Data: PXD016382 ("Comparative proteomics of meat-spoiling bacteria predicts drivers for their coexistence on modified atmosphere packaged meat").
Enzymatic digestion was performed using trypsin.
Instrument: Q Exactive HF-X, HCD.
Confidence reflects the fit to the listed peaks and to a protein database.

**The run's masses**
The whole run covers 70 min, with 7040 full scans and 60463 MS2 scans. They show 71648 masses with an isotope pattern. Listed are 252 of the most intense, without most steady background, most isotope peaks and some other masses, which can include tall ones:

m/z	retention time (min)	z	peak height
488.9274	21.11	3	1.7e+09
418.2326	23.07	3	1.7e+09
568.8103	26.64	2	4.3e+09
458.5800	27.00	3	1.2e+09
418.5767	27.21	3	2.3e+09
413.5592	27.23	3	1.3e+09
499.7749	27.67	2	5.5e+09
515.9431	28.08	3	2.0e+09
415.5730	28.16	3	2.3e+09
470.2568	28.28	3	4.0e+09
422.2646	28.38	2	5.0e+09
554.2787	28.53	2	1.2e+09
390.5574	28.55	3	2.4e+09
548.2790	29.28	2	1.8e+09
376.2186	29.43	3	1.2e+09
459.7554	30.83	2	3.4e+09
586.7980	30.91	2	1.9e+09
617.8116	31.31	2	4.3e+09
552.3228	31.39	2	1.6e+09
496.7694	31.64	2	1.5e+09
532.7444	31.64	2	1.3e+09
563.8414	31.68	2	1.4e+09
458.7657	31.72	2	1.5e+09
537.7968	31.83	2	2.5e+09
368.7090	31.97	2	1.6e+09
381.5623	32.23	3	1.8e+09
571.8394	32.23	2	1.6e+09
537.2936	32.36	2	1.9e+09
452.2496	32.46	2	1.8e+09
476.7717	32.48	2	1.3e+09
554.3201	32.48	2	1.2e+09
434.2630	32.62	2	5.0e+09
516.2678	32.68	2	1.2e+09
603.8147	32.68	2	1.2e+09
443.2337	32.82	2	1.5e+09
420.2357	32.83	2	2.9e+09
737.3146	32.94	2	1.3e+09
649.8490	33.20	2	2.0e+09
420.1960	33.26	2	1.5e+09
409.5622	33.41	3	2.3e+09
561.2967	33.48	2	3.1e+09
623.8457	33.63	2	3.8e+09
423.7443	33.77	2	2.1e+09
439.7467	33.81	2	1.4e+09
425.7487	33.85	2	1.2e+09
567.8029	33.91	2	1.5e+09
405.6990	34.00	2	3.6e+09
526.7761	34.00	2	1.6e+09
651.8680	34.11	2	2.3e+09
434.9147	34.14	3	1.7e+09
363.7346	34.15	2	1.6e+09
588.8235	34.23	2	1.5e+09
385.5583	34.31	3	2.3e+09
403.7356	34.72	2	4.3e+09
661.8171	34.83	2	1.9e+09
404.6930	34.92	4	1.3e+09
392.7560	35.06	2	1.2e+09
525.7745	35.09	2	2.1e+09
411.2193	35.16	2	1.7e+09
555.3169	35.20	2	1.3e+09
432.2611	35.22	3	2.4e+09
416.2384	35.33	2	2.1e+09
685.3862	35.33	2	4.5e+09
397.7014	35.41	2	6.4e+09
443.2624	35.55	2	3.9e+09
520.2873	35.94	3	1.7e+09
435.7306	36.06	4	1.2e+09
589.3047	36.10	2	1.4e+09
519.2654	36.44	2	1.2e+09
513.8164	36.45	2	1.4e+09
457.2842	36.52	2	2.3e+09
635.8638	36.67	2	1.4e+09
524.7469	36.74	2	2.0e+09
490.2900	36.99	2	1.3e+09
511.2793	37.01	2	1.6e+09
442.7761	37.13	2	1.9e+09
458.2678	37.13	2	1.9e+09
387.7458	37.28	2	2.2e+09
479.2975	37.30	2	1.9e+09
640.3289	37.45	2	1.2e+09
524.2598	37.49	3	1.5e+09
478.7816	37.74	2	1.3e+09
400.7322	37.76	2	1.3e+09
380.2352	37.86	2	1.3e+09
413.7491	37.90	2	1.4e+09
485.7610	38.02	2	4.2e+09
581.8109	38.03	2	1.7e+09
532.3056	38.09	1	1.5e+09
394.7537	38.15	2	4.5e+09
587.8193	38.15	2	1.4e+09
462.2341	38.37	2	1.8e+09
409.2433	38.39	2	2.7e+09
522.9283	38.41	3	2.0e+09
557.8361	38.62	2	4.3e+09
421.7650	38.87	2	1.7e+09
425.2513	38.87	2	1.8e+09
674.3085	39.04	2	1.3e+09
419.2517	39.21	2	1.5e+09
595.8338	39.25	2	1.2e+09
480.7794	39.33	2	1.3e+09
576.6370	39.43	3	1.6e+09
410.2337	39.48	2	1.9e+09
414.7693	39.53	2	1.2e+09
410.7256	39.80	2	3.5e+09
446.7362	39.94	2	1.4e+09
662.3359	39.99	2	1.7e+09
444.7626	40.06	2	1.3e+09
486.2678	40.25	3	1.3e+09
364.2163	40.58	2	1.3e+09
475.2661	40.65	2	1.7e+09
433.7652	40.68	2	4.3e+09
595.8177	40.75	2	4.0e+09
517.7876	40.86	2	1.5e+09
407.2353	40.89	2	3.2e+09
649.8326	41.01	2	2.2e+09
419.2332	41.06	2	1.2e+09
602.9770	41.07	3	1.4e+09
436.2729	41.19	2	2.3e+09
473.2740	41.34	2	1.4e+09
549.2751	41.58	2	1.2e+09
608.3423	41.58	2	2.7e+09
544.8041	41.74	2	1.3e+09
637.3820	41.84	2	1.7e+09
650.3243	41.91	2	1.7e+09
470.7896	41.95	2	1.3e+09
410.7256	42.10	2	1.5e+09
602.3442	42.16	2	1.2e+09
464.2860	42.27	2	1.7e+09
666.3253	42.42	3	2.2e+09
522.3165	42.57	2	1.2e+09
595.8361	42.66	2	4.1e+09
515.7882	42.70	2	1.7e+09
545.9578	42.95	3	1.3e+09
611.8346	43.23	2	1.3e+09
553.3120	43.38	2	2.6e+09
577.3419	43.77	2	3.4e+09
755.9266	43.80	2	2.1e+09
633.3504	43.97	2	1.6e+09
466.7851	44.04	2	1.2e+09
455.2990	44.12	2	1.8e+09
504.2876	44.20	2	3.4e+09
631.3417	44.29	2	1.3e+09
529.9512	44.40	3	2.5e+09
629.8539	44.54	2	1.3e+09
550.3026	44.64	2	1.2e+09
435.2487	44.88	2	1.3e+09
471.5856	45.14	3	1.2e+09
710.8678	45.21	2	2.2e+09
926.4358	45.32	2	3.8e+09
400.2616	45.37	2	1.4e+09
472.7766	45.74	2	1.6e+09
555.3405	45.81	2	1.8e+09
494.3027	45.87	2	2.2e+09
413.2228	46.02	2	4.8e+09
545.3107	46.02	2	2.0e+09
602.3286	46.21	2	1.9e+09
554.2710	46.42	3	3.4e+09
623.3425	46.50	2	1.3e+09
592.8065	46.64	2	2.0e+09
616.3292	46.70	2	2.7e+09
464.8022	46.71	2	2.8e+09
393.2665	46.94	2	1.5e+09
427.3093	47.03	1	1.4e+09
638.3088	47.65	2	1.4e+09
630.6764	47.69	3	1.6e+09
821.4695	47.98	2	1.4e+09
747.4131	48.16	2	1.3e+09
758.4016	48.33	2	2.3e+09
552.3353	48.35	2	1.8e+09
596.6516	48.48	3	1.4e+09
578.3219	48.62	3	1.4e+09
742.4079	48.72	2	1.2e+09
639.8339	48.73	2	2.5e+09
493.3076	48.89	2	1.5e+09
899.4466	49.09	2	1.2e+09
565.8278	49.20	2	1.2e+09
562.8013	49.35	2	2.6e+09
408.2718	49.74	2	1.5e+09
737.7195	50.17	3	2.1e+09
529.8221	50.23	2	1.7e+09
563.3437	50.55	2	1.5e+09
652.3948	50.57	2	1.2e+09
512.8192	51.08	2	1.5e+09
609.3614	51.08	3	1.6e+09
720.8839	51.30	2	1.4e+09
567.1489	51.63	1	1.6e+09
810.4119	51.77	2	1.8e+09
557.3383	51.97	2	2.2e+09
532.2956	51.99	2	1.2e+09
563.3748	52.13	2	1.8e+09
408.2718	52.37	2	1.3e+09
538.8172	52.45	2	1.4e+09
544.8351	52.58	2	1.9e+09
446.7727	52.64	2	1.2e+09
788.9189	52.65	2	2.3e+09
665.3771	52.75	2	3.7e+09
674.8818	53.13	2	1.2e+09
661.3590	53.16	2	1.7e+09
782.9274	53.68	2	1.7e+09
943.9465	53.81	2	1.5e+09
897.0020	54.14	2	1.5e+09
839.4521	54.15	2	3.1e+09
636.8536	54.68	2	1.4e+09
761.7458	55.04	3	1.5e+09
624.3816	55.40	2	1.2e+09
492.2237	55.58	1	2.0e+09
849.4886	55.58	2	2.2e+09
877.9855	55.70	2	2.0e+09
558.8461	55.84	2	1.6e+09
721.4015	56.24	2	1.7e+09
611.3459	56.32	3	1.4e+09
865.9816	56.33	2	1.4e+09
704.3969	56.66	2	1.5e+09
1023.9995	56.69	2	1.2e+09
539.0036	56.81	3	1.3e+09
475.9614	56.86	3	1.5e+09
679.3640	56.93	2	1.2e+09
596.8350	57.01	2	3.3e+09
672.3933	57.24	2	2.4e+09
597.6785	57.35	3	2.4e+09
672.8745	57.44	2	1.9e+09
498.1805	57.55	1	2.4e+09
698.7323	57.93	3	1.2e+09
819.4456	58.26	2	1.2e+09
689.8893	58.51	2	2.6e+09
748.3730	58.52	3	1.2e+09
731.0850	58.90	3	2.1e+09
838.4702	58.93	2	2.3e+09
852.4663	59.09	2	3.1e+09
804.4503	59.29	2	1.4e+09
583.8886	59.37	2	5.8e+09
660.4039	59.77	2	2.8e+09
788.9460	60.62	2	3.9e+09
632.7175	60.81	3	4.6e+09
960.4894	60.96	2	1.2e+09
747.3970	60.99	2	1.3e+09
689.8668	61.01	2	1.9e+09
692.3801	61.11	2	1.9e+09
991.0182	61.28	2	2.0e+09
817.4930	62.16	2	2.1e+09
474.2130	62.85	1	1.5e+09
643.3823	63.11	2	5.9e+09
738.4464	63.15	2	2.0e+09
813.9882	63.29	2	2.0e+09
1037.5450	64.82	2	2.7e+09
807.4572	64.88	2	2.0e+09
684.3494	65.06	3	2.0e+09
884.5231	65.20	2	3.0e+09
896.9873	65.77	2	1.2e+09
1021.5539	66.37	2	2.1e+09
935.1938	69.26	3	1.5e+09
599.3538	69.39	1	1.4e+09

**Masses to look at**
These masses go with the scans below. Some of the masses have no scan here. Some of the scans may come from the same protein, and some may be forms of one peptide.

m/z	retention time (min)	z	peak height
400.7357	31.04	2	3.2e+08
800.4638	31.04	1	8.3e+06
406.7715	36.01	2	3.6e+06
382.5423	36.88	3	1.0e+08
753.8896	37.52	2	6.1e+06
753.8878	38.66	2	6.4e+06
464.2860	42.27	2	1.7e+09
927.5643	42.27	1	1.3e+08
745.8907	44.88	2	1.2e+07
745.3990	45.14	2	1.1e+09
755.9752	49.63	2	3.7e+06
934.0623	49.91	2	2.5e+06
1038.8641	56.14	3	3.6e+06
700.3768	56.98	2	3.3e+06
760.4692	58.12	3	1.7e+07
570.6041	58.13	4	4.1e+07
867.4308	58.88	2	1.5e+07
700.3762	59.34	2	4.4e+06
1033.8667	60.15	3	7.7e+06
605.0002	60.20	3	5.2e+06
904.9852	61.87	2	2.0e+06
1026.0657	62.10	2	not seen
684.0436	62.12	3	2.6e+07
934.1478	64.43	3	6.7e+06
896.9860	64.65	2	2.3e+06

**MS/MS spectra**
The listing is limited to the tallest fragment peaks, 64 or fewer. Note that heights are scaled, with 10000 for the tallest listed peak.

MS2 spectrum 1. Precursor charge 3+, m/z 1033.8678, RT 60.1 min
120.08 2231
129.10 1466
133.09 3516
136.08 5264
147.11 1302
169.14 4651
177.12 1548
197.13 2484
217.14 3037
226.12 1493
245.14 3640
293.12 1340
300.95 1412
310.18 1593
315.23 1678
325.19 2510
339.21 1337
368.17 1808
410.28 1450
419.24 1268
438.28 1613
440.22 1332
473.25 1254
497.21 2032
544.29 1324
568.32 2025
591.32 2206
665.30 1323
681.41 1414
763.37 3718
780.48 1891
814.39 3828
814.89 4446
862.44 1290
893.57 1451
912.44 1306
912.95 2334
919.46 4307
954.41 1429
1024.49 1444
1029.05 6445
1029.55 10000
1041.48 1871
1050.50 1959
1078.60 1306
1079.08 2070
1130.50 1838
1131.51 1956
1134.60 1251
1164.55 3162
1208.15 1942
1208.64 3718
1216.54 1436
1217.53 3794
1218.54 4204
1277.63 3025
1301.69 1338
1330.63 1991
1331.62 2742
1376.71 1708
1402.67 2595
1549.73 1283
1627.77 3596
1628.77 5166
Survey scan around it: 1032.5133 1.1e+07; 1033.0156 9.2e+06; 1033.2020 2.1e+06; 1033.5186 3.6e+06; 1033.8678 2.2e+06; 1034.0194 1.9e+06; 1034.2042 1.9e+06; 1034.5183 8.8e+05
Call: FGYESVMQVPQVDKIVINMGVGDATSNAK with an M+2 precursor
Confidence: 85%
Alternative assignments: -
From: Large ribosomal subunit protein uL5 (rplE, A0A1D2KUG4)
Assigned peaks: [(120.08, "immonium F"), (129.10, "y(1)-H2O"), (136.08, "immonium Y"), (147.11, "y(1)"), (325.19, "int(QVP)"), (368.17, "b(3)"), (440.22, "int(PQVD)"), (497.21, "b(4)"), (568.32, "int(PQVDK)"), (591.32, "y(6)"), (665.30, "b(6)-H2O"), (681.41, "int(PQVDKI)"), (763.37, "y(8)"), (862.44, "y(9)"), (919.46, "y(10)"), (1029.05, "y(20)²⁺"), (1029.55, "y(20)²⁺ 13C"), (1041.48, "b(9)"), (1050.50, "y(11)"), (1078.60, "y(21)²⁺"), (1164.55, "y(12)"), (1208.15, "y(23)²⁺"), (1208.64, "y(23)²⁺ 13C"), (1277.63, "y(13)"), (1376.71, "y(14)")]

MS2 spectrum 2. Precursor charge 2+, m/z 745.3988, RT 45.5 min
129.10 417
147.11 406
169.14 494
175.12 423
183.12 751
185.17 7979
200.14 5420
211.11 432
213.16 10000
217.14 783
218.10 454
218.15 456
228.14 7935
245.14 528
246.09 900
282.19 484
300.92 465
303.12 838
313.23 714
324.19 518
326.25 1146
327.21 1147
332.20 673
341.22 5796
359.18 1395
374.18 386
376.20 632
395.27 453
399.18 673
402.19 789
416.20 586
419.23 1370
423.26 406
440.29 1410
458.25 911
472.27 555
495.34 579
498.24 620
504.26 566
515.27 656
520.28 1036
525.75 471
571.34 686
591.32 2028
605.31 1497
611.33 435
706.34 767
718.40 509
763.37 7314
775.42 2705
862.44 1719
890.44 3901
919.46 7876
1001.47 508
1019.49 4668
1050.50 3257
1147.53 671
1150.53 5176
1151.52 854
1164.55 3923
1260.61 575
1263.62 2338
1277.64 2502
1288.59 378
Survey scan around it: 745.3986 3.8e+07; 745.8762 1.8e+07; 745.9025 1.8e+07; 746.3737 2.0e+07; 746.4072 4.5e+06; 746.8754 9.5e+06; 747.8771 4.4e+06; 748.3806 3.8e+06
Call: IVINMGVGDATSNAK
Confidence: 99%
Alternative assignments: -
From: Large ribosomal subunit protein uL5 (rplE, A0A1D2KUG4)
Assigned peaks: [(129.10, "y(1)-H2O"), (147.11, "y(1)"), (185.17, "a(2)"), (200.14, "y(2)-H2O"), (213.16, "b(2)"), (218.10, "int(NM-CO)"), (218.15, "y(2)"), (228.14, "int(IN)"), (246.09, "int(NM)"), (303.12, "int(NMG)"), (326.25, "b(3)"), (327.21, "int(VIN)"), (332.20, "y(3)"), (359.18, "int(INM)"), (402.19, "int(NMGV)"), (416.20, "int(INMG)"), (419.23, "y(4)"), (423.26, "b(4)-NH3"), (440.29, "b(4)"), (458.25, "int(VINM)"), (520.28, "y(5)"), (525.75, "y(11)²⁺"), (571.34, "b(5)"), (591.32, "y(6)"), (611.33, "b(6)-NH3"), (706.34, "y(7)"), (763.37, "y(8)"), (862.44, "y(9)"), (919.46, "y(10)"), (1050.50, "y(11)"), (1147.53, "y(12)-NH3"), (1164.55, "y(12)"), (1260.61, "y(13)-NH3"), (1277.64, "y(13)")]

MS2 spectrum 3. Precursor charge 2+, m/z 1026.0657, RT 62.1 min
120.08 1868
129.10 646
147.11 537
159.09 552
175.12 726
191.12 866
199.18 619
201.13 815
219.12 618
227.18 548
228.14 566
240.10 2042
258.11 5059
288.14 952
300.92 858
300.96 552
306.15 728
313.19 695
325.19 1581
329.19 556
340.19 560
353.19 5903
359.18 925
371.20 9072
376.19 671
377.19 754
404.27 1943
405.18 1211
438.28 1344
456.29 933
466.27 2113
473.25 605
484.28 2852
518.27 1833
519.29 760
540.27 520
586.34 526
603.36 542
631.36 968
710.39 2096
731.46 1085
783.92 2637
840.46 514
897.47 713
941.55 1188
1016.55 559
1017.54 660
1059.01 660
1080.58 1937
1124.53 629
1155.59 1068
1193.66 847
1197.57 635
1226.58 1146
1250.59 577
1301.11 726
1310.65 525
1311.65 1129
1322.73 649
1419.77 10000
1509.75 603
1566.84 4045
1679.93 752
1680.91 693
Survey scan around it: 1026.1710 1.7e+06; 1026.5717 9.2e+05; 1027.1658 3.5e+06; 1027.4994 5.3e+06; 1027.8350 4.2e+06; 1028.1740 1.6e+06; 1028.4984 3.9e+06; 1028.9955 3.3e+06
Call: EQLIFPEISFDLVDKTR with an M+1 precursor
Confidence: 99%
Alternative assignments: -
From: Large ribosomal subunit protein uL5 (rplE, A0A1D2KUG4)
Assigned peaks: [(120.08, "immonium F"), (175.12, "y(1)"), (199.18, "int(LI-CO)"), (201.13, "int(IS)"), (227.18, "int(LI)"), (240.10, "b(2)-H2O"), (258.11, "b(2)"), (340.19, "int(PEI)"), (353.19, "b(3)-H2O"), (371.20, "b(3)"), (376.19, "int(FDL)"), (404.27, "y(3)"), (456.29, "a(4)"), (466.27, "b(4)-H2O"), (484.28, "b(4)"), (519.29, "y(4)"), (603.36, "a(5)"), (631.36, "b(5)"), (710.39, "y(12)²⁺"), (731.46, "y(6)"), (783.92, "y(13)²⁺"), (840.46, "y(14)²⁺"), (1016.55, "prec-H2O²⁺"), (1080.58, "y(9)"), (1193.66, "y(10)"), (1419.77, "y(12)"), (1566.84, "y(13)"), (1679.93, "y(14)")]

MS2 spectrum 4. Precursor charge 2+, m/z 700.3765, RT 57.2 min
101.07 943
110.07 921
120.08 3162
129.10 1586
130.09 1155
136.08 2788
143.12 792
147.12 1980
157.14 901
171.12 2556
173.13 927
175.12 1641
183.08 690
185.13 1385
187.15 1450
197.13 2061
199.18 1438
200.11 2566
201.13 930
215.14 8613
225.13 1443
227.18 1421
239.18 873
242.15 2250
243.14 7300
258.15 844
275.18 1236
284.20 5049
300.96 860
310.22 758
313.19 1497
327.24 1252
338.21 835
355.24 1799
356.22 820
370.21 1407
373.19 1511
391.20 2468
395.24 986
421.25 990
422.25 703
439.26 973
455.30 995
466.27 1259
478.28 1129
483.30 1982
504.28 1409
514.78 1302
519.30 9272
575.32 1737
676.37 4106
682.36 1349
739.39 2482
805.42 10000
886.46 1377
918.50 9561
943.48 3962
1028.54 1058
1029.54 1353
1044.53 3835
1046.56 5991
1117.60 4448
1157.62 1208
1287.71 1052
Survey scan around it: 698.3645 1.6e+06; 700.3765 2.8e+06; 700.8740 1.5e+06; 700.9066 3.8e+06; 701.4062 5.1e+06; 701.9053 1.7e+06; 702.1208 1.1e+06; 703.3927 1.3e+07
Call: unidentified

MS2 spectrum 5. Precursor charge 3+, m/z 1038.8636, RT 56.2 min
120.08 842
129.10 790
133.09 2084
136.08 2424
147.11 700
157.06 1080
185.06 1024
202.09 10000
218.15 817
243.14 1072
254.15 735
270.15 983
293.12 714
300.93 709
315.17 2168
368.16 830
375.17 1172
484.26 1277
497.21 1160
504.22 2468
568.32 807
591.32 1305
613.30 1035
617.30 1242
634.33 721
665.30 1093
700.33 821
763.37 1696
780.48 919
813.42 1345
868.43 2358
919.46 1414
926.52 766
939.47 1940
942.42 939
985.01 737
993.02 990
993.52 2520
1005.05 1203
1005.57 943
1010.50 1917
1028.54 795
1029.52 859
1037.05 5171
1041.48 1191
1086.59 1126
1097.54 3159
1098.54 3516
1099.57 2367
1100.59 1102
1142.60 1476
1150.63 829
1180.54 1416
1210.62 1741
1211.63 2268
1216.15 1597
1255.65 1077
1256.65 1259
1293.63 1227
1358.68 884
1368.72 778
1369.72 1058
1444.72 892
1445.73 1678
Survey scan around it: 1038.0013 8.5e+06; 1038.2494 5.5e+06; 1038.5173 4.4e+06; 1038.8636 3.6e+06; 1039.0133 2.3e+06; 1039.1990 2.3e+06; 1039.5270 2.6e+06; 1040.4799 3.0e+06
Call: FGYESVMQVPQVDKIVINM[+15.9949]GVGDATSNAK with an M+1 precursor
Confidence: 90%
Alternative assignments: -
From: Large ribosomal subunit protein uL5 (rplE, A0A1D2KUG4)
Assigned peaks: [(120.08, "immonium F"), (129.10, "y(1)-H2O"), (136.08, "immonium Y"), (147.11, "y(1)"), (218.15, "y(2)"), (315.17, "y(3)-NH3"), (368.16, "b(3)"), (497.21, "b(4)"), (591.32, "y(6)"), (665.30, "b(6)-H2O"), (763.37, "y(8)"), (919.46, "y(10)"), (942.42, "b(8)"), (1005.05, "y(20)-CH4SO²⁺"), (1028.54, "y(20)-NH3²⁺"), (1037.05, "y(20)²⁺"), (1041.48, "b(9)"), (1086.59, "y(21)²⁺"), (1150.63, "y(22)²⁺"), (1180.54, "y(12)"), (1216.15, "y(23)²⁺"), (1256.65, "y(24)-H2O²⁺"), (1293.63, "y(13)")]

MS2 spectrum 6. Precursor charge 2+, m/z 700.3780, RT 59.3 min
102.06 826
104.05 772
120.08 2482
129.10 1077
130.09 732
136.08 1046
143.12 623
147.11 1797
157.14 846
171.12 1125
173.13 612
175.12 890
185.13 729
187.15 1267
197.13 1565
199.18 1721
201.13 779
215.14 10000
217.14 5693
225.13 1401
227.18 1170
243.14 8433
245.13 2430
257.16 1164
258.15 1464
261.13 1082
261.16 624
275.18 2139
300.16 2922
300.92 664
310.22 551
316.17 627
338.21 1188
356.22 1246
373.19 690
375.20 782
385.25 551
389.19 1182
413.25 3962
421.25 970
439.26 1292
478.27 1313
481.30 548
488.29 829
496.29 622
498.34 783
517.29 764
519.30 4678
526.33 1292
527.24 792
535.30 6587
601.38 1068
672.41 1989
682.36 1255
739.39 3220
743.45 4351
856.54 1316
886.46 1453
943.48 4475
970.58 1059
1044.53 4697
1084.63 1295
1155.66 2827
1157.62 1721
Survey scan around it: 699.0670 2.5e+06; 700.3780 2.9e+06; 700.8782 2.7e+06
Call: ELLTGFGFP[+15.9949]FQK
Confidence: 75%
Alternative assignments: -
From: Large ribosomal subunit protein uL5 (rplE, A0A1D2KUG4), if the peptide is right
Assigned peaks: [(102.06, "a(1)"), (120.08, "immonium F"), (129.10, "y(1)-H2O"), (130.09, "y(1)-NH3"), (147.11, "y(1)"), (199.18, "int(LL-CO)"), (215.14, "a(2)"), (225.13, "b(2)-H2O"), (227.18, "int(LL)"), (243.14, "b(2)"), (257.16, "y(2)-H2O"), (258.15, "y(2)-NH3"), (261.13, "int(FP[+15.9949])"), (275.18, "y(2)"), (338.21, "b(3)-H2O"), (356.22, "b(3)"), (385.25, "int(LLTG)"), (389.19, "int(P[+15.9949]FQ)"), (439.26, "b(4)-H2O"), (496.29, "b(5)-H2O"), (517.29, "y(4)-H2O"), (535.30, "y(4)"), (682.36, "y(5)"), (739.39, "y(6)"), (886.46, "y(7)"), (943.48, "y(8)"), (1044.53, "y(9)"), (1157.62, "y(10)")]

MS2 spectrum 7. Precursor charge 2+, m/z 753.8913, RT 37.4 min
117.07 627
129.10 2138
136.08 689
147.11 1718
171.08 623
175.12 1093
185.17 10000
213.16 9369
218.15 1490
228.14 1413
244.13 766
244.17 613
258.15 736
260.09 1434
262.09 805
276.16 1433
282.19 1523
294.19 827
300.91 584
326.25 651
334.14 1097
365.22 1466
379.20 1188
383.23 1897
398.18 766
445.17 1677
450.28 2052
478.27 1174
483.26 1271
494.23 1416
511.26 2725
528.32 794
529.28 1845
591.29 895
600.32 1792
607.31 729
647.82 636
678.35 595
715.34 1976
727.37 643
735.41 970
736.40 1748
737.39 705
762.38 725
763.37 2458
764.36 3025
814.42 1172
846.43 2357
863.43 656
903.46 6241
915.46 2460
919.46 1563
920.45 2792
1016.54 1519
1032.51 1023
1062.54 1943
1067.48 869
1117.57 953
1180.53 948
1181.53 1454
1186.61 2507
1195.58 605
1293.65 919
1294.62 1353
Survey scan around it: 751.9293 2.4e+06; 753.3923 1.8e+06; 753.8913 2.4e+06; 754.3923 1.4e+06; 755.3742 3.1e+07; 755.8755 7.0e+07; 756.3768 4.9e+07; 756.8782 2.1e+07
Against scan 2, this peptide measures about 16.98 Da heavier. The peaks in common include scan 2's b(2), b(3), y(1) and y(2). Moved by the same mass: that scan's y(11) to 1067.48, y(12) to 1181.53, y(13) to 1294.62.
Call: IVINM[+15.9949]GVGDATSN[+0.9840]AK
Confidence: 90%
Alternative assignments: -
From: Large ribosomal subunit protein uL5 (rplE, A0A1D2KUG4)
Assigned peaks: [(129.10, "y(1)-H2O"), (147.11, "y(1)"), (185.17, "a(2)"), (213.16, "b(2)"), (218.15, "y(2)"), (326.25, "b(3)"), (647.82, "y(13)²⁺"), (764.36, "y(8)"), (863.43, "y(9)"), (915.46, "b(9)"), (920.45, "y(10)"), (1067.48, "y(11)"), (1181.53, "y(12)"), (1294.62, "y(13)")]

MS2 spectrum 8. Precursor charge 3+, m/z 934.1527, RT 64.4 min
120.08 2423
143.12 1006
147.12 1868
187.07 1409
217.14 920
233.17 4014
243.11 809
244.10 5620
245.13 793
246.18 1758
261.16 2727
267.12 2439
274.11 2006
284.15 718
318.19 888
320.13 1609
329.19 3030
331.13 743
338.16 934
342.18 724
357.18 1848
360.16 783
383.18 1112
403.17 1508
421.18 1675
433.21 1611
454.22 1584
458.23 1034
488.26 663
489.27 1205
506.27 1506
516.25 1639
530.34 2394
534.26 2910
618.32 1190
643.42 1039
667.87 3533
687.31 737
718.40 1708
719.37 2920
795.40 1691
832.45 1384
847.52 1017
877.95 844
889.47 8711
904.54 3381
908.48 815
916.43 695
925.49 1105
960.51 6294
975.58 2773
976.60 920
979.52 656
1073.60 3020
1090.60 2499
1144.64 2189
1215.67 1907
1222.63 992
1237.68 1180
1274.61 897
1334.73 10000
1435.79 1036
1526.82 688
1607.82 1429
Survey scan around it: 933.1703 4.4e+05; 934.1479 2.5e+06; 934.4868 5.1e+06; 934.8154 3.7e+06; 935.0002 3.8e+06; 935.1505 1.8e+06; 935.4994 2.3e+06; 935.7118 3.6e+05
Call: none found

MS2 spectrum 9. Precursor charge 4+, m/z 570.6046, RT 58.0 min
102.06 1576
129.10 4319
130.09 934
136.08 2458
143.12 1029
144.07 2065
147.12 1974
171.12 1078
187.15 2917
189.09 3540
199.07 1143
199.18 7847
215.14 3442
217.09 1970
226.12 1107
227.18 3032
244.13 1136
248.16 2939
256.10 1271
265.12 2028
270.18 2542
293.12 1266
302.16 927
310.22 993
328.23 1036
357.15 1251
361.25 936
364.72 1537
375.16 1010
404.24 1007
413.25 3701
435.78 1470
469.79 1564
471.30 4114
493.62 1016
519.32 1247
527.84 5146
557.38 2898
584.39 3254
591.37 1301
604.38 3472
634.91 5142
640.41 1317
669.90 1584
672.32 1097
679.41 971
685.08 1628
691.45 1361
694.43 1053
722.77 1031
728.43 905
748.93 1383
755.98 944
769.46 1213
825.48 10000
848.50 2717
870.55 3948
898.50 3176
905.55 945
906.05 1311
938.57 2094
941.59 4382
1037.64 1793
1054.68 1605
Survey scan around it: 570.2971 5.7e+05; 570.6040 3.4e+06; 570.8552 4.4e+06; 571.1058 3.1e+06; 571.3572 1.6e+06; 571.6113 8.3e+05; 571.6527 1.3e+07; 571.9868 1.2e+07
Call: LLDKAVEELTLIAGQKPVITK
Confidence: 99%
Alternative assignments: -
From: Large ribosomal subunit protein uL5 (rplE, A0A1D2KUG4)
Assigned peaks: [(102.06, "immonium E"), (129.10, "y(1)-H2O"), (130.09, "y(1)-NH3"), (143.12, "int(AV-CO)"), (147.12, "y(1)"), (171.12, "int(AV)"), (187.15, "int(LT-CO)"), (199.18, "a(2)"), (215.14, "int(LT)"), (227.18, "b(2)"), (244.13, "int(DK)"), (248.16, "y(2)"), (270.18, "y(5)-H2O²⁺"), (310.22, "int(PVI)"), (328.23, "int(LTL)"), (361.25, "y(3)"), (435.78, "y(8)²⁺"), (471.30, "y(9)²⁺"), (519.32, "y(10)-NH3²⁺"), (527.84, "y(10)²⁺"), (557.38, "y(5)"), (584.39, "y(11)²⁺"), (634.91, "y(12)²⁺"), (640.41, "b(6)"), (685.08, "y(19)³⁺"), (691.45, "y(13)²⁺"), (722.77, "y(20)³⁺"), (755.98, "y(14)²⁺"), (769.46, "b(7)"), (870.55, "y(8)"), (898.50, "b(8)"), (905.55, "y(17)²⁺"), (906.05, "y(17)²⁺ 13C"), (941.59, "y(9)"), (1054.68, "y(10)")]

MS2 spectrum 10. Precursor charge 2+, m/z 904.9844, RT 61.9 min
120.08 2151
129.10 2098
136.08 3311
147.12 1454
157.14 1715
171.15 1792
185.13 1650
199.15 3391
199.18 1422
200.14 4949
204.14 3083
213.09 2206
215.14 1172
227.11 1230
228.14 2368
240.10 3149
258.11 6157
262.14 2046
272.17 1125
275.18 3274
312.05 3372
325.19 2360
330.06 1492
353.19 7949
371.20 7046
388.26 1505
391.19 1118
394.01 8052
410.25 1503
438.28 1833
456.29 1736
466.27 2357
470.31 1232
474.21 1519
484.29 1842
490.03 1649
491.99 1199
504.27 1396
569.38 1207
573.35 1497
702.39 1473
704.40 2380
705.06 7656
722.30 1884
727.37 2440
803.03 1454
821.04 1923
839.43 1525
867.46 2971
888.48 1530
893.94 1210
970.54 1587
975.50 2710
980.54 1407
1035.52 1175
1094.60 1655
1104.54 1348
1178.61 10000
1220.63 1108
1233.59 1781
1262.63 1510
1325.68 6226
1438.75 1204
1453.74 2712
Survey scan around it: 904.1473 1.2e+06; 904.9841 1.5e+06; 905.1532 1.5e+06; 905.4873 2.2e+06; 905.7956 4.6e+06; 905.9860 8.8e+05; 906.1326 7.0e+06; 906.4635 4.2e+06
Call: not identified

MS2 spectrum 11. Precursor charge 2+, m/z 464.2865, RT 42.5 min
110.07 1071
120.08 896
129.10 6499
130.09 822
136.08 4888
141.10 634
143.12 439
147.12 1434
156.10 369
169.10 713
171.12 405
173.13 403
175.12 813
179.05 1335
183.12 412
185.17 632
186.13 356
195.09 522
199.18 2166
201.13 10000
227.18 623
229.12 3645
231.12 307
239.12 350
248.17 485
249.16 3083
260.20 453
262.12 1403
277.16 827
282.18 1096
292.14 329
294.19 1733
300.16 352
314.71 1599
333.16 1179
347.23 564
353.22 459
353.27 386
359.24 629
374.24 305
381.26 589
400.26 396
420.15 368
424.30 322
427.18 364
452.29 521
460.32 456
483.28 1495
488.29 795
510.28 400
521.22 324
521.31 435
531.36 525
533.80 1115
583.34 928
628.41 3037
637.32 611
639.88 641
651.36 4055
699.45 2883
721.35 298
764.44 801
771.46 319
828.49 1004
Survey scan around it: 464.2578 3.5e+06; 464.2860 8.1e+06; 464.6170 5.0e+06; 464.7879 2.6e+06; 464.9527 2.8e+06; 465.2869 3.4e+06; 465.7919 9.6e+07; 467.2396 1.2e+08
Call: DIAPALVTK
Confidence: 95%
Alternative assignments: -
From: Large ribosomal subunit protein uL5 (rplE, A0A1D2KUG4)
Assigned peaks: [(129.10, "y(1)-H2O"), (130.09, "y(1)-NH3"), (147.12, "y(1)"), (201.13, "a(2)"), (229.12, "b(2)"), (248.17, "y(2)"), (282.18, "int(IAP)"), (300.16, "b(3)"), (314.71, "y(6)²⁺"), (347.23, "y(3)"), (381.26, "int(PALV)"), (460.32, "y(4)"), (531.36, "y(5)"), (628.41, "y(6)"), (699.45, "y(7)")]

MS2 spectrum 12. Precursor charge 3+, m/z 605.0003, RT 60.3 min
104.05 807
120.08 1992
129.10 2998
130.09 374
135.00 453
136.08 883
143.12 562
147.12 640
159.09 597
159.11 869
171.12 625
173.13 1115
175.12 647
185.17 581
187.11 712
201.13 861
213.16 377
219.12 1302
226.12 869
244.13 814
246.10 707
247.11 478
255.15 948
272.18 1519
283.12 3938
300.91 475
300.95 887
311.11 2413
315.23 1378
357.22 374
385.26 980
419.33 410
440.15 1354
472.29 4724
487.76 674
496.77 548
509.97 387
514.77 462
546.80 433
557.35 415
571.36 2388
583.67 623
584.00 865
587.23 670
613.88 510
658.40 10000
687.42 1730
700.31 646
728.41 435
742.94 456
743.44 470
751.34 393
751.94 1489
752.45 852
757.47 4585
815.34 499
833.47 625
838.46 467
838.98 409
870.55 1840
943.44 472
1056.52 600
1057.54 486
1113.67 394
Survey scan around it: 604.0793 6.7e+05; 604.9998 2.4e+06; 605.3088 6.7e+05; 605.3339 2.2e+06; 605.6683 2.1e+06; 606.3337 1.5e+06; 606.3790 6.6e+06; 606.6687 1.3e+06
Call: M[+15.9949]YEFLDKLVSVSLPR
Confidence: 99%
Alternative assignments: -
From: Large ribosomal subunit protein uL5 (rplE, A0A1D2KUG4)
Assigned peaks: [(104.05, "immonium M"), (120.08, "immonium F"), (136.08, "immonium Y"), (159.11, "int(VS-CO)"), (173.13, "int(SL-CO)"), (175.12, "y(1)"), (185.17, "int(LV-CO)"), (187.11, "int(VS)"), (201.13, "int(SL)"), (213.16, "int(LV)"), (244.13, "int(DK)"), (247.11, "b(2)-CH4SO"), (255.15, "y(2)-NH3"), (272.18, "y(2)"), (283.12, "a(2)"), (311.11, "b(2)"), (357.22, "int(LDK)"), (385.26, "y(3)"), (440.15, "b(3)"), (472.29, "y(4)"), (557.35, "y(10)²⁺"), (571.36, "y(5)"), (583.67, "prec-CH4SO³⁺"), (584.00, "prec-CH4SO³⁺ 13C"), (587.23, "b(4)"), (613.88, "y(11)²⁺"), (658.40, "y(6)"), (687.42, "y(12)²⁺"), (700.31, "b(5)"), (742.94, "y(13)-H2O²⁺"), (743.44, "y(13)-NH3²⁺"), (751.34, "b(6)-CH4SO"), (751.94, "y(13)²⁺"), (757.47, "y(7)"), (815.34, "b(6)"), (833.47, "y(14)²⁺"), (870.55, "y(8)"), (943.44, "b(7)"), (1056.52, "b(8)"), (1113.67, "y(10)")]

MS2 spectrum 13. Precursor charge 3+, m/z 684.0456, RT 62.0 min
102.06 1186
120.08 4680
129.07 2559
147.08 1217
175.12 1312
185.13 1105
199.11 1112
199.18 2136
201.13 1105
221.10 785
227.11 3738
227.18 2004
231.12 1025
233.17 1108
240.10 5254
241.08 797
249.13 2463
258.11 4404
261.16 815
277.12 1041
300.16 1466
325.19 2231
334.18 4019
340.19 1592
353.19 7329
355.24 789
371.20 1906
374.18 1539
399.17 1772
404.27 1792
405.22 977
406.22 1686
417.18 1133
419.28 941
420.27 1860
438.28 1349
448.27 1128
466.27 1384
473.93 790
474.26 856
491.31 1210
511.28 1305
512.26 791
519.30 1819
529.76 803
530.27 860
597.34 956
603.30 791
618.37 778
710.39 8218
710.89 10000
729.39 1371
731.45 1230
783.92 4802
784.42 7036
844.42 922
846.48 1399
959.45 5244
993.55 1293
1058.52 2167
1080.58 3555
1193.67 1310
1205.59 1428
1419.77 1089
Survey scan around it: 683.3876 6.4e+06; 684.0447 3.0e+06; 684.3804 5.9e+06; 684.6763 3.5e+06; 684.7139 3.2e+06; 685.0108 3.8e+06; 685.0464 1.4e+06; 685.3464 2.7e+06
Call: EQLIFPEISFDLVDKTR
Confidence: 99%
Alternative assignments: -
From: Large ribosomal subunit protein uL5 (rplE, A0A1D2KUG4)
Assigned peaks: [(102.06, "a(1)"), (120.08, "immonium F"), (175.12, "y(1)"), (240.10, "b(2)-H2O"), (258.11, "b(2)"), (340.19, "int(PEI)"), (353.19, "b(3)-H2O"), (355.24, "int(QLI)"), (371.20, "b(3)"), (374.18, "int(FPE)"), (404.27, "y(3)"), (466.27, "b(4)-H2O"), (519.30, "y(4)"), (597.34, "y(10)²⁺"), (618.37, "y(5)"), (710.39, "y(12)²⁺"), (710.89, "y(12)²⁺ 13C"), (731.45, "y(6)"), (783.92, "y(13)²⁺"), (784.42, "y(13)²⁺ 13C"), (846.48, "y(7)"), (993.55, "y(8)"), (1080.58, "y(9)"), (1193.67, "y(10)"), (1419.77, "y(12)")]

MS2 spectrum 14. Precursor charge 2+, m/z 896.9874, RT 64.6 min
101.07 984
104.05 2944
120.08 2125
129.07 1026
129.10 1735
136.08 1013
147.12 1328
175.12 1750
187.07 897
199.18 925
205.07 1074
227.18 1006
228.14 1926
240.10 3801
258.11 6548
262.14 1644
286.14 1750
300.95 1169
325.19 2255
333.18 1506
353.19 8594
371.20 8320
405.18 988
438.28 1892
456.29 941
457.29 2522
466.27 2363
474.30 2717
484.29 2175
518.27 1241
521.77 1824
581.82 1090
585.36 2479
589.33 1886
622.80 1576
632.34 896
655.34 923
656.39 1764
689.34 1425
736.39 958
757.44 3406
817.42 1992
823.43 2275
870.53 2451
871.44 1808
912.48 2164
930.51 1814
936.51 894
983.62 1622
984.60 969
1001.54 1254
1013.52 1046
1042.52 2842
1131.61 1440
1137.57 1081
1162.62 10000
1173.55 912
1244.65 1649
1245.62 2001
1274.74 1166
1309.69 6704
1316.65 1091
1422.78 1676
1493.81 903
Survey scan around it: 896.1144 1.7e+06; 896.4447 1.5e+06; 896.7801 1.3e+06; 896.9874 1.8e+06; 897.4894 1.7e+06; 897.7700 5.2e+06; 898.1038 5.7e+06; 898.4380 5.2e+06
Against scan 13, this peptide measures about 257.15 Da lighter. Recurring here: scan 13's b(2) and b(3). Shifted by that mass: that scan's y(3) to 147.12 (y(1) here), y(4) to 262.14 (y(2) here), y(6) to 474.30 (y(4) here), y(7) to 589.33 (y(5) here), y(8) to 736.39 (y(6) here).
Call: EQLIFPEISFDLVDK
Confidence: 99%
Alternative assignments: -
From: Large ribosomal subunit protein uL5 (rplE, A0A1D2KUG4)
Assigned peaks: [(101.07, "immonium Q"), (120.08, "immonium F"), (129.10, "y(1)-H2O"), (147.12, "y(1)"), (199.18, "int(LI-CO)"), (227.18, "int(LI)"), (240.10, "b(2)-H2O"), (258.11, "b(2)"), (262.14, "y(2)"), (353.19, "b(3)-H2O"), (371.20, "b(3)"), (456.29, "y(4)-H2O"), (466.27, "b(4)-H2O"), (474.30, "y(4)"), (484.29, "b(4)"), (581.82, "y(10)²⁺"), (589.33, "y(5)"), (655.34, "y(11)²⁺"), (736.39, "y(6)"), (823.43, "y(7)"), (936.51, "y(8)"), (1162.62, "y(10)"), (1309.69, "y(11)"), (1422.78, "y(12)")]
Probable co-eluting peptide: ADVQTM[+15.9949]AMGMAASMGSFLLTAGAPGKR [z=3] - y(1) 175.12, b(2) 187.07, b(3) 286.14, y(4) 457.29, y(6) 585.36, y(7) 656.39, y(8) 757.44, y(9) 870.53, y(10) 983.62, y(13) 1274.74

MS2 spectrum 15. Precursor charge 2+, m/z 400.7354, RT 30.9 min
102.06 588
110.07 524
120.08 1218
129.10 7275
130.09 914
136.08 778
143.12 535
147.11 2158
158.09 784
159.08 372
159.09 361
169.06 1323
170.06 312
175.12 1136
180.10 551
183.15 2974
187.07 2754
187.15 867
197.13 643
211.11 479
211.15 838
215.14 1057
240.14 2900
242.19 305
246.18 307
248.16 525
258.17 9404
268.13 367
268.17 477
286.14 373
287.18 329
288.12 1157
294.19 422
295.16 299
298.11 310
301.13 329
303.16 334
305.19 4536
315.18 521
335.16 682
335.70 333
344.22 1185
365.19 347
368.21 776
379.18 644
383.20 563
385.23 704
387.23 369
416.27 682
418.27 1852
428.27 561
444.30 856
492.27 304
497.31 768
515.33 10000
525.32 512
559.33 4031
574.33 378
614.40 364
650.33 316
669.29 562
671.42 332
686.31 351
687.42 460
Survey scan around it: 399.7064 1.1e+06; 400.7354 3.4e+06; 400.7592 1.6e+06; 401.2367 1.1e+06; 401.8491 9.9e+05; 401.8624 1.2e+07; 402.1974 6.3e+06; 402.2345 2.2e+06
Call: EGVPIGTK
Confidence: 99%
Alternative assignments: -
From: Large ribosomal subunit protein uL5 (rplE, A0A1D2KUG4)
Assigned peaks: [(102.06, "a(1)"), (129.10, "y(1)-H2O"), (130.09, "y(1)-NH3"), (147.11, "y(1)"), (159.08, "a(2)"), (169.06, "b(2)-H2O"), (183.15, "int(PI-CO)"), (187.07, "b(2)"), (197.13, "int(VP)"), (211.15, "int(PI)"), (248.16, "y(2)"), (258.17, "y(5)²⁺"), (268.13, "b(3)-H2O"), (268.17, "int(PIG)"), (286.14, "b(3)"), (287.18, "y(3)-H2O"), (305.19, "y(3)"), (365.19, "b(4)-H2O"), (383.20, "b(4)"), (418.27, "y(4)"), (497.31, "y(5)-H2O"), (515.33, "y(5)"), (614.40, "y(6)"), (671.42, "y(7)")]

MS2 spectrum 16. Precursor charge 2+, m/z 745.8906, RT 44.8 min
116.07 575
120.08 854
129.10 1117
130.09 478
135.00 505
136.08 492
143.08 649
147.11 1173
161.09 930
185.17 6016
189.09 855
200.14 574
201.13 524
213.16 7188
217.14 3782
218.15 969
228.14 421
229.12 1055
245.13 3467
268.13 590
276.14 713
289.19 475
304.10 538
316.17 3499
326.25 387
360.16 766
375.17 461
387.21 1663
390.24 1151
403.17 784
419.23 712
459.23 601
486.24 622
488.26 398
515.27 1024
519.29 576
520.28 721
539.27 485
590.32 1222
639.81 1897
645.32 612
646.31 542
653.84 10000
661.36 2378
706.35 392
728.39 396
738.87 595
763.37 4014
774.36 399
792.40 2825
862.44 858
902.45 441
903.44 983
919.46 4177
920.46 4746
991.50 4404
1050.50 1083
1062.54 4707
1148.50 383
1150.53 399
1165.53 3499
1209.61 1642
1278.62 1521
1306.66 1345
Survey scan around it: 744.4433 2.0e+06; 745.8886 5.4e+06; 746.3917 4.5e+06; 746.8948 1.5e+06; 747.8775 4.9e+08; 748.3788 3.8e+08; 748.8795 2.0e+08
Relative to scan 2, the neutral mass is about 0.98 Da heavier. Recurring here: scan 2's y(2), y(4), y(5), y(7), y(8), y(9), y(10) and y(11). Shifted by that mass: that scan's y(12) to 1165.53, y(13) to 1278.62.
Call: IVIN[+0.9840]MGVGDATSNAK
Confidence: 99%
Alternative assignments: -
From: Large ribosomal subunit protein uL5 (rplE, A0A1D2KUG4)
Assigned peaks: [(129.10, "y(1)-H2O"), (130.09, "y(1)-NH3"), (147.11, "y(1)"), (185.17, "a(2)"), (200.14, "y(2)-H2O"), (201.13, "y(2)-NH3"), (213.16, "b(2)"), (218.15, "y(2)"), (304.10, "int(N[+0.9840]MG)"), (326.25, "b(3)"), (360.16, "int(IN[+0.9840]M)"), (403.17, "int(N[+0.9840]MGV)"), (419.23, "y(4)"), (459.23, "int(VIN[+0.9840]M)"), (520.28, "y(5)"), (639.81, "y(13)²⁺"), (706.35, "y(7)"), (763.37, "y(8)"), (862.44, "y(9)"), (919.46, "y(10)"), (920.46, "y(10) 13C"), (1050.50, "y(11)"), (1148.50, "y(12)-NH3"), (1165.53, "y(12)"), (1278.62, "y(13)")]

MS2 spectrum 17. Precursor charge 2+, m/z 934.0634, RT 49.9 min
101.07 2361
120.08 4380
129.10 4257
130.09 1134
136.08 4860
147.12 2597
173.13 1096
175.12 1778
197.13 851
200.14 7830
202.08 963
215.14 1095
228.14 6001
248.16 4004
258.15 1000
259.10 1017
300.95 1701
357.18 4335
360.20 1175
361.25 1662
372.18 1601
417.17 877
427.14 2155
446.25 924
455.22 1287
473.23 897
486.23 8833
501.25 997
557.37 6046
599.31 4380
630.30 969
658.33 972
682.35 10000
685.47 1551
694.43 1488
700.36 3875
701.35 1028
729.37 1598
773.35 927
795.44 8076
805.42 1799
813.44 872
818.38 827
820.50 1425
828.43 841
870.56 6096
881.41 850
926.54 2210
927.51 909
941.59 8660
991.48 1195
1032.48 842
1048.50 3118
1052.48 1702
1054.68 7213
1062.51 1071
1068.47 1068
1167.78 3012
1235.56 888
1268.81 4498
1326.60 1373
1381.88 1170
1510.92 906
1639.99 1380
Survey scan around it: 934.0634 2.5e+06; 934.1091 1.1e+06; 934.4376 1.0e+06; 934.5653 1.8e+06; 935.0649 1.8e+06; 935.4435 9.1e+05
Against scan 9, this peptide measures about 412.28 Da lighter. Recurring here: that scan's y(1), y(2), y(3), y(5), y(8), y(9) and y(10). Moved by the same mass: scan 9's b(6) to 228.14 (b(2) here), b(7) to 357.18 (b(3) here), b(8) to 486.23 (b(4) here).
Call: [+57.0215]-AVEELTLIAGQKPVITK
Confidence: 75%
Alternative assignments: -
From: Large ribosomal subunit protein uL5 (rplE, A0A1D2KUG4), if the peptide is right
Assigned peaks: [(101.07, "a(1)"), (129.10, "y(1)-H2O"), (130.09, "y(1)-NH3"), (147.12, "y(1)"), (197.13, "int(PV)"), (200.14, "a(2)"), (215.14, "int(LT)"), (228.14, "b(2)"), (248.16, "y(2)"), (259.10, "int(EE)"), (357.18, "b(3)"), (361.25, "y(3)"), (372.18, "int(EEL)"), (473.23, "int(EELT)"), (486.23, "b(4)"), (557.37, "y(5)"), (599.31, "b(5)"), (682.35, "b(6)-H2O"), (685.47, "y(6)"), (700.36, "b(6)"), (795.44, "b(7)-H2O"), (813.44, "b(7)"), (820.50, "y(15)²⁺"), (870.56, "y(8)"), (941.59, "y(9)"), (1054.68, "y(10)"), (1268.81, "y(12)"), (1639.99, "y(15)")]

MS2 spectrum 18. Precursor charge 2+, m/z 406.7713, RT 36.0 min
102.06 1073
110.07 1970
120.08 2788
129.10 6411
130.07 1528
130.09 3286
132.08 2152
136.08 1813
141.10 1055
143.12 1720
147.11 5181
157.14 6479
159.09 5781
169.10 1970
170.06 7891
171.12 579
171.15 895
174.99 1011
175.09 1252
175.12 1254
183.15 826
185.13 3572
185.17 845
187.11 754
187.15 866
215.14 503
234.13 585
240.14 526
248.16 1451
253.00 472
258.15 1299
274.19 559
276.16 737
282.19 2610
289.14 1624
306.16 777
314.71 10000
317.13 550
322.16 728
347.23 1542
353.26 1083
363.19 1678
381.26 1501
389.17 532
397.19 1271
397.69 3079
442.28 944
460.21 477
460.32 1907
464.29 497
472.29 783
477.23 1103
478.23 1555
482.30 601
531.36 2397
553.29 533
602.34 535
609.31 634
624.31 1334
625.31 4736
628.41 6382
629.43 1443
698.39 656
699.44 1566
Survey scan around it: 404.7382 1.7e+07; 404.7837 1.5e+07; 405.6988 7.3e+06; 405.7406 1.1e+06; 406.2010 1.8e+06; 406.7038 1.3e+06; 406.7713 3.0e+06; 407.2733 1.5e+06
Relative to scan 11, the neutral mass is about 115.03 Da lighter. The peaks in common include that scan's y(1), y(2), y(3), y(4), y(5), y(6), y(6)²⁺ and y(7). Shifted by that mass: scan 11's b(3) to 185.13 (b(2) here).
Call: IAPALVTK
Confidence: 99%
Alternative assignments: -
From: Large ribosomal subunit protein uL5 (rplE, A0A1D2KUG4)
Assigned peaks: [(129.10, "y(1)-H2O"), (130.09, "y(1)-NH3"), (147.11, "y(1)"), (157.14, "a(2)"), (185.13, "b(2)"), (240.14, "int(APA)"), (248.16, "y(2)"), (282.19, "b(3)"), (314.71, "y(6)²⁺"), (347.23, "y(3)"), (381.26, "int(PALV)"), (460.32, "y(4)"), (482.30, "int(PALVT)"), (531.36, "y(5)"), (628.41, "y(6)"), (699.44, "y(7)")]

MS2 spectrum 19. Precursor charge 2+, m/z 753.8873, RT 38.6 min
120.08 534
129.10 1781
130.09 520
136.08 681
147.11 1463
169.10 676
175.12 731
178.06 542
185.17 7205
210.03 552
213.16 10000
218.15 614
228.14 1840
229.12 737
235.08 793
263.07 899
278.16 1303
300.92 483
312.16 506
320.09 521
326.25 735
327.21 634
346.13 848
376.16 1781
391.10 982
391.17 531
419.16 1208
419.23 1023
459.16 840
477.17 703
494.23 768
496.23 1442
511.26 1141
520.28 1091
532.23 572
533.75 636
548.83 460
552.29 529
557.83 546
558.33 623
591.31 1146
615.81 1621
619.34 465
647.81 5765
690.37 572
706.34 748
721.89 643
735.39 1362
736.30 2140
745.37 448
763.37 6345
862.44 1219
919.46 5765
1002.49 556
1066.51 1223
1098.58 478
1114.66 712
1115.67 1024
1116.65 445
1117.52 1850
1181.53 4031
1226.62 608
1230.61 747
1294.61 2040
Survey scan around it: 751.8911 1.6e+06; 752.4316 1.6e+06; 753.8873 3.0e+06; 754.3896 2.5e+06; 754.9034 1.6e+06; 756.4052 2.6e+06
The same precursor as scan 7. A modification may sit on another residue here, which would move the fragments between the two sites. The peaks in common include scan 7's b(2), b(3), y(1), y(2), y(12), y(13) and y(13)²⁺.
Call: IVIN[+0.9840]M[+15.9949]GVGDATSNAK
Confidence: 99%
Alternative assignments: -
From: Large ribosomal subunit protein uL5 (rplE, A0A1D2KUG4)
Assigned peaks: [(129.10, "y(1)-H2O"), (130.09, "y(1)-NH3"), (147.11, "y(1)"), (185.17, "a(2)"), (213.16, "b(2)"), (218.15, "y(2)"), (235.08, "int(N[+0.9840]M[+15.9949]-CO)"), (263.07, "int(N[+0.9840]M[+15.9949])"), (320.09, "int(N[+0.9840]M[+15.9949]G)"), (326.25, "b(3)"), (376.16, "int(IN[+0.9840]M[+15.9949])"), (419.16, "int(N[+0.9840]M[+15.9949]GV)"), (419.23, "y(4)"), (520.28, "y(5)"), (533.75, "y(11)²⁺"), (591.31, "y(6)"), (615.81, "y(13)-CH4SO²⁺"), (647.81, "y(13)²⁺"), (706.34, "y(7)"), (721.89, "prec-CH4SO²⁺"), (745.37, "prec-NH3²⁺"), (763.37, "y(8)"), (862.44, "y(9)"), (919.46, "y(10)"), (1002.49, "y(11)-CH4SO"), (1066.51, "y(11)"), (1117.52, "y(12)-CH4SO"), (1181.53, "y(12)"), (1230.61, "y(13)-CH4SO"), (1294.61, "y(13)")]

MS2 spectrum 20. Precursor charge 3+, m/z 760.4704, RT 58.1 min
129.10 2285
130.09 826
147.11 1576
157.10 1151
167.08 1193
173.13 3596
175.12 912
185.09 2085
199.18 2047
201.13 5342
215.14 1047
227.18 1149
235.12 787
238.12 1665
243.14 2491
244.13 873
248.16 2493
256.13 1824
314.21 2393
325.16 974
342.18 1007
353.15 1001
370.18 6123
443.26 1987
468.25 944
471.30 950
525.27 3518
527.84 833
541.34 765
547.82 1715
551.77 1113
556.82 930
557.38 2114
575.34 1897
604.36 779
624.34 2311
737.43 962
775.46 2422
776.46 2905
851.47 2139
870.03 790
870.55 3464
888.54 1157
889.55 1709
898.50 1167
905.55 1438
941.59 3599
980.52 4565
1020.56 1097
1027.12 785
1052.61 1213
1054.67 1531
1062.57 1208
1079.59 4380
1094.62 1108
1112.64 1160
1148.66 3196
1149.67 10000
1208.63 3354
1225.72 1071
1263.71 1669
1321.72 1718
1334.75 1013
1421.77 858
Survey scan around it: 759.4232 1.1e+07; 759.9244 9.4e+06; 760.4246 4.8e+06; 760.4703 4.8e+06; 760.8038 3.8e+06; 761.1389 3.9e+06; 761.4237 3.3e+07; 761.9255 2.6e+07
Same neutral mass as scan 9, at another charge and at about the same time. Shared peaks include scan 9's y(1), y(2), y(8), y(9), y(9)²⁺, y(10), y(10)²⁺ and y(17)²⁺.
Call: LLDKAVEELTLIAGQKPVITK
Confidence: 99%
Alternative assignments: -
From: Large ribosomal subunit protein uL5 (rplE, A0A1D2KUG4)
Assigned peaks: [(129.10, "y(1)-H2O"), (130.09, "y(1)-NH3"), (147.11, "y(1)"), (199.18, "a(2)"), (227.18, "b(2)"), (248.16, "y(2)"), (314.21, "a(3)"), (471.30, "y(9)²⁺"), (527.84, "y(10)²⁺"), (541.34, "b(5)"), (547.82, "b(10)-H2O²⁺"), (556.82, "b(10)²⁺"), (604.36, "b(11)-H2O²⁺"), (870.03, "y(16)²⁺"), (870.55, "y(8)"), (898.50, "b(8)"), (905.55, "y(17)²⁺"), (941.59, "y(9)"), (1027.12, "y(19)²⁺"), (1054.67, "y(10)"), (1094.62, "b(10)-H2O"), (1112.64, "b(10)"), (1225.72, "b(11)")]

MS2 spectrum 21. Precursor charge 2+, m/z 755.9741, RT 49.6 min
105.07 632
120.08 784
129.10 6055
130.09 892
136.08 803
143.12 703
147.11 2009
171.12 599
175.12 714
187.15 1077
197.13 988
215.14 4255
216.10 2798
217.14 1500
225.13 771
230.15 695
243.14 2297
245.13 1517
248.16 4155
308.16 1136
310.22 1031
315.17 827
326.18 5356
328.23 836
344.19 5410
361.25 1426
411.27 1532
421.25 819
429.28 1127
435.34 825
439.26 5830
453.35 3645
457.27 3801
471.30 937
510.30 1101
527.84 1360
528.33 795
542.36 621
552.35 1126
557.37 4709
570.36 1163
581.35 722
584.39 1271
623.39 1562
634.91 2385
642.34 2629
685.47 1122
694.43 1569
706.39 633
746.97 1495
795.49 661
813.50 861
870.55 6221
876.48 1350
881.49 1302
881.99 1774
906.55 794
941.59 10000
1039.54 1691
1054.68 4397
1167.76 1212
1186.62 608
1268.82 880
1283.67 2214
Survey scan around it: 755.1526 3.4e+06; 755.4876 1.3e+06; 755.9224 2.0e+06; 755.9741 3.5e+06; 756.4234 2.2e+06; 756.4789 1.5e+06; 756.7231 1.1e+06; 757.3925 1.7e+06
Compared with scan 9, the neutral mass is about 768.46 Da lighter. Recurring here: that scan's y(5), y(8), y(9), y(9)²⁺, y(10), y(10)²⁺, y(11)²⁺ and y(12)²⁺.
Call: ELTLIAGQKPVITK
Confidence: 99%
Alternative assignments: -
From: Large ribosomal subunit protein uL5 (rplE, A0A1D2KUG4)
Assigned peaks: [(129.10, "y(1)-H2O"), (130.09, "y(1)-NH3"), (147.11, "y(1)"), (197.13, "int(PV)"), (215.14, "a(2)"), (225.13, "b(2)-H2O"), (230.15, "y(2)-H2O"), (243.14, "b(2)"), (248.16, "y(2)"), (310.22, "int(PVI)"), (326.18, "b(3)-H2O"), (328.23, "int(LTL)"), (344.19, "b(3)"), (361.25, "y(3)"), (411.27, "int(PVIT)"), (429.28, "a(4)"), (439.26, "b(4)-H2O"), (457.27, "b(4)"), (471.30, "y(9)²⁺"), (527.84, "y(10)²⁺"), (542.36, "a(5)"), (552.35, "b(5)-H2O"), (557.37, "y(5)"), (570.36, "b(5)"), (584.39, "y(11)²⁺"), (623.39, "b(12)-H2O²⁺"), (634.91, "y(12)²⁺"), (685.47, "y(6)"), (746.97, "prec-H2O²⁺"), (870.55, "y(8)"), (941.59, "y(9)"), (1054.68, "y(10)"), (1167.76, "y(11)"), (1268.82, "y(12)")]

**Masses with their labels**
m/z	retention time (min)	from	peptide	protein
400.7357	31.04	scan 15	EGVPIGTK	rplE
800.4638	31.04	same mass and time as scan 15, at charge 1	EGVPIGTK	rplE
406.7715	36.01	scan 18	IAPALVTK	rplE
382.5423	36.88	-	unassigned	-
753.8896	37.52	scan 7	IVINM[+15.9949]GVGDATSN[+0.9840]AK	rplE
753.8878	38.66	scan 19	IVIN[+0.9840]M[+15.9949]GVGDATSNAK	rplE
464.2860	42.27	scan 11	DIAPALVTK	rplE
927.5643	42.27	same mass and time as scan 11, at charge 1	DIAPALVTK	rplE
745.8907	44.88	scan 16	IVIN[+0.9840]MGVGDATSNAK	rplE
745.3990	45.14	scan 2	IVINMGVGDATSNAK	rplE
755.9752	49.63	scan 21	ELTLIAGQKPVITK	rplE
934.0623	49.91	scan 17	[+57.0215]-AVEELTLIAGQKPVITK (uncertain)	rplE, if the peptide is right
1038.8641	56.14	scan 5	FGYESVMQVPQVDKIVINM[+15.9949]GVGDATSNAK with an M+1 precursor	rplE
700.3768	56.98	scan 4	unassigned	-
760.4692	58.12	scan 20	LLDKAVEELTLIAGQKPVITK	rplE
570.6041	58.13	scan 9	LLDKAVEELTLIAGQKPVITK	rplE
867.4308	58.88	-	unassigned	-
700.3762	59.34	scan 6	ELLTGFGFP[+15.9949]FQK (uncertain)	rplE, if the peptide is right
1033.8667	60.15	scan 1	FGYESVMQVPQVDKIVINMGVGDATSNAK with an M+2 precursor	rplE
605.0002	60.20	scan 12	M[+15.9949]YEFLDKLVSVSLPR	rplE
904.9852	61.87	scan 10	unassigned	-
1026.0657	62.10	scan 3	EQLIFPEISFDLVDKTR with an M+1 precursor	rplE
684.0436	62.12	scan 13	EQLIFPEISFDLVDKTR	rplE
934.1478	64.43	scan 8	unassigned	-
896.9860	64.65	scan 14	EQLIFPEISFDLVDK	rplE

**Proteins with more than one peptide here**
- Scans 1, 2, 3, 5, 7, 9, 11, 12, 13, 14, 15, 16, 18, 19, 20 and 21: 10 peptides of Large ribosomal subunit protein uL5 (rplE, A0A1D2KUG4). These scans cover residues 11-69, 81-88, 96-110 and 134-150 of its 179 residues. Scans 6 and 17 may belong here too.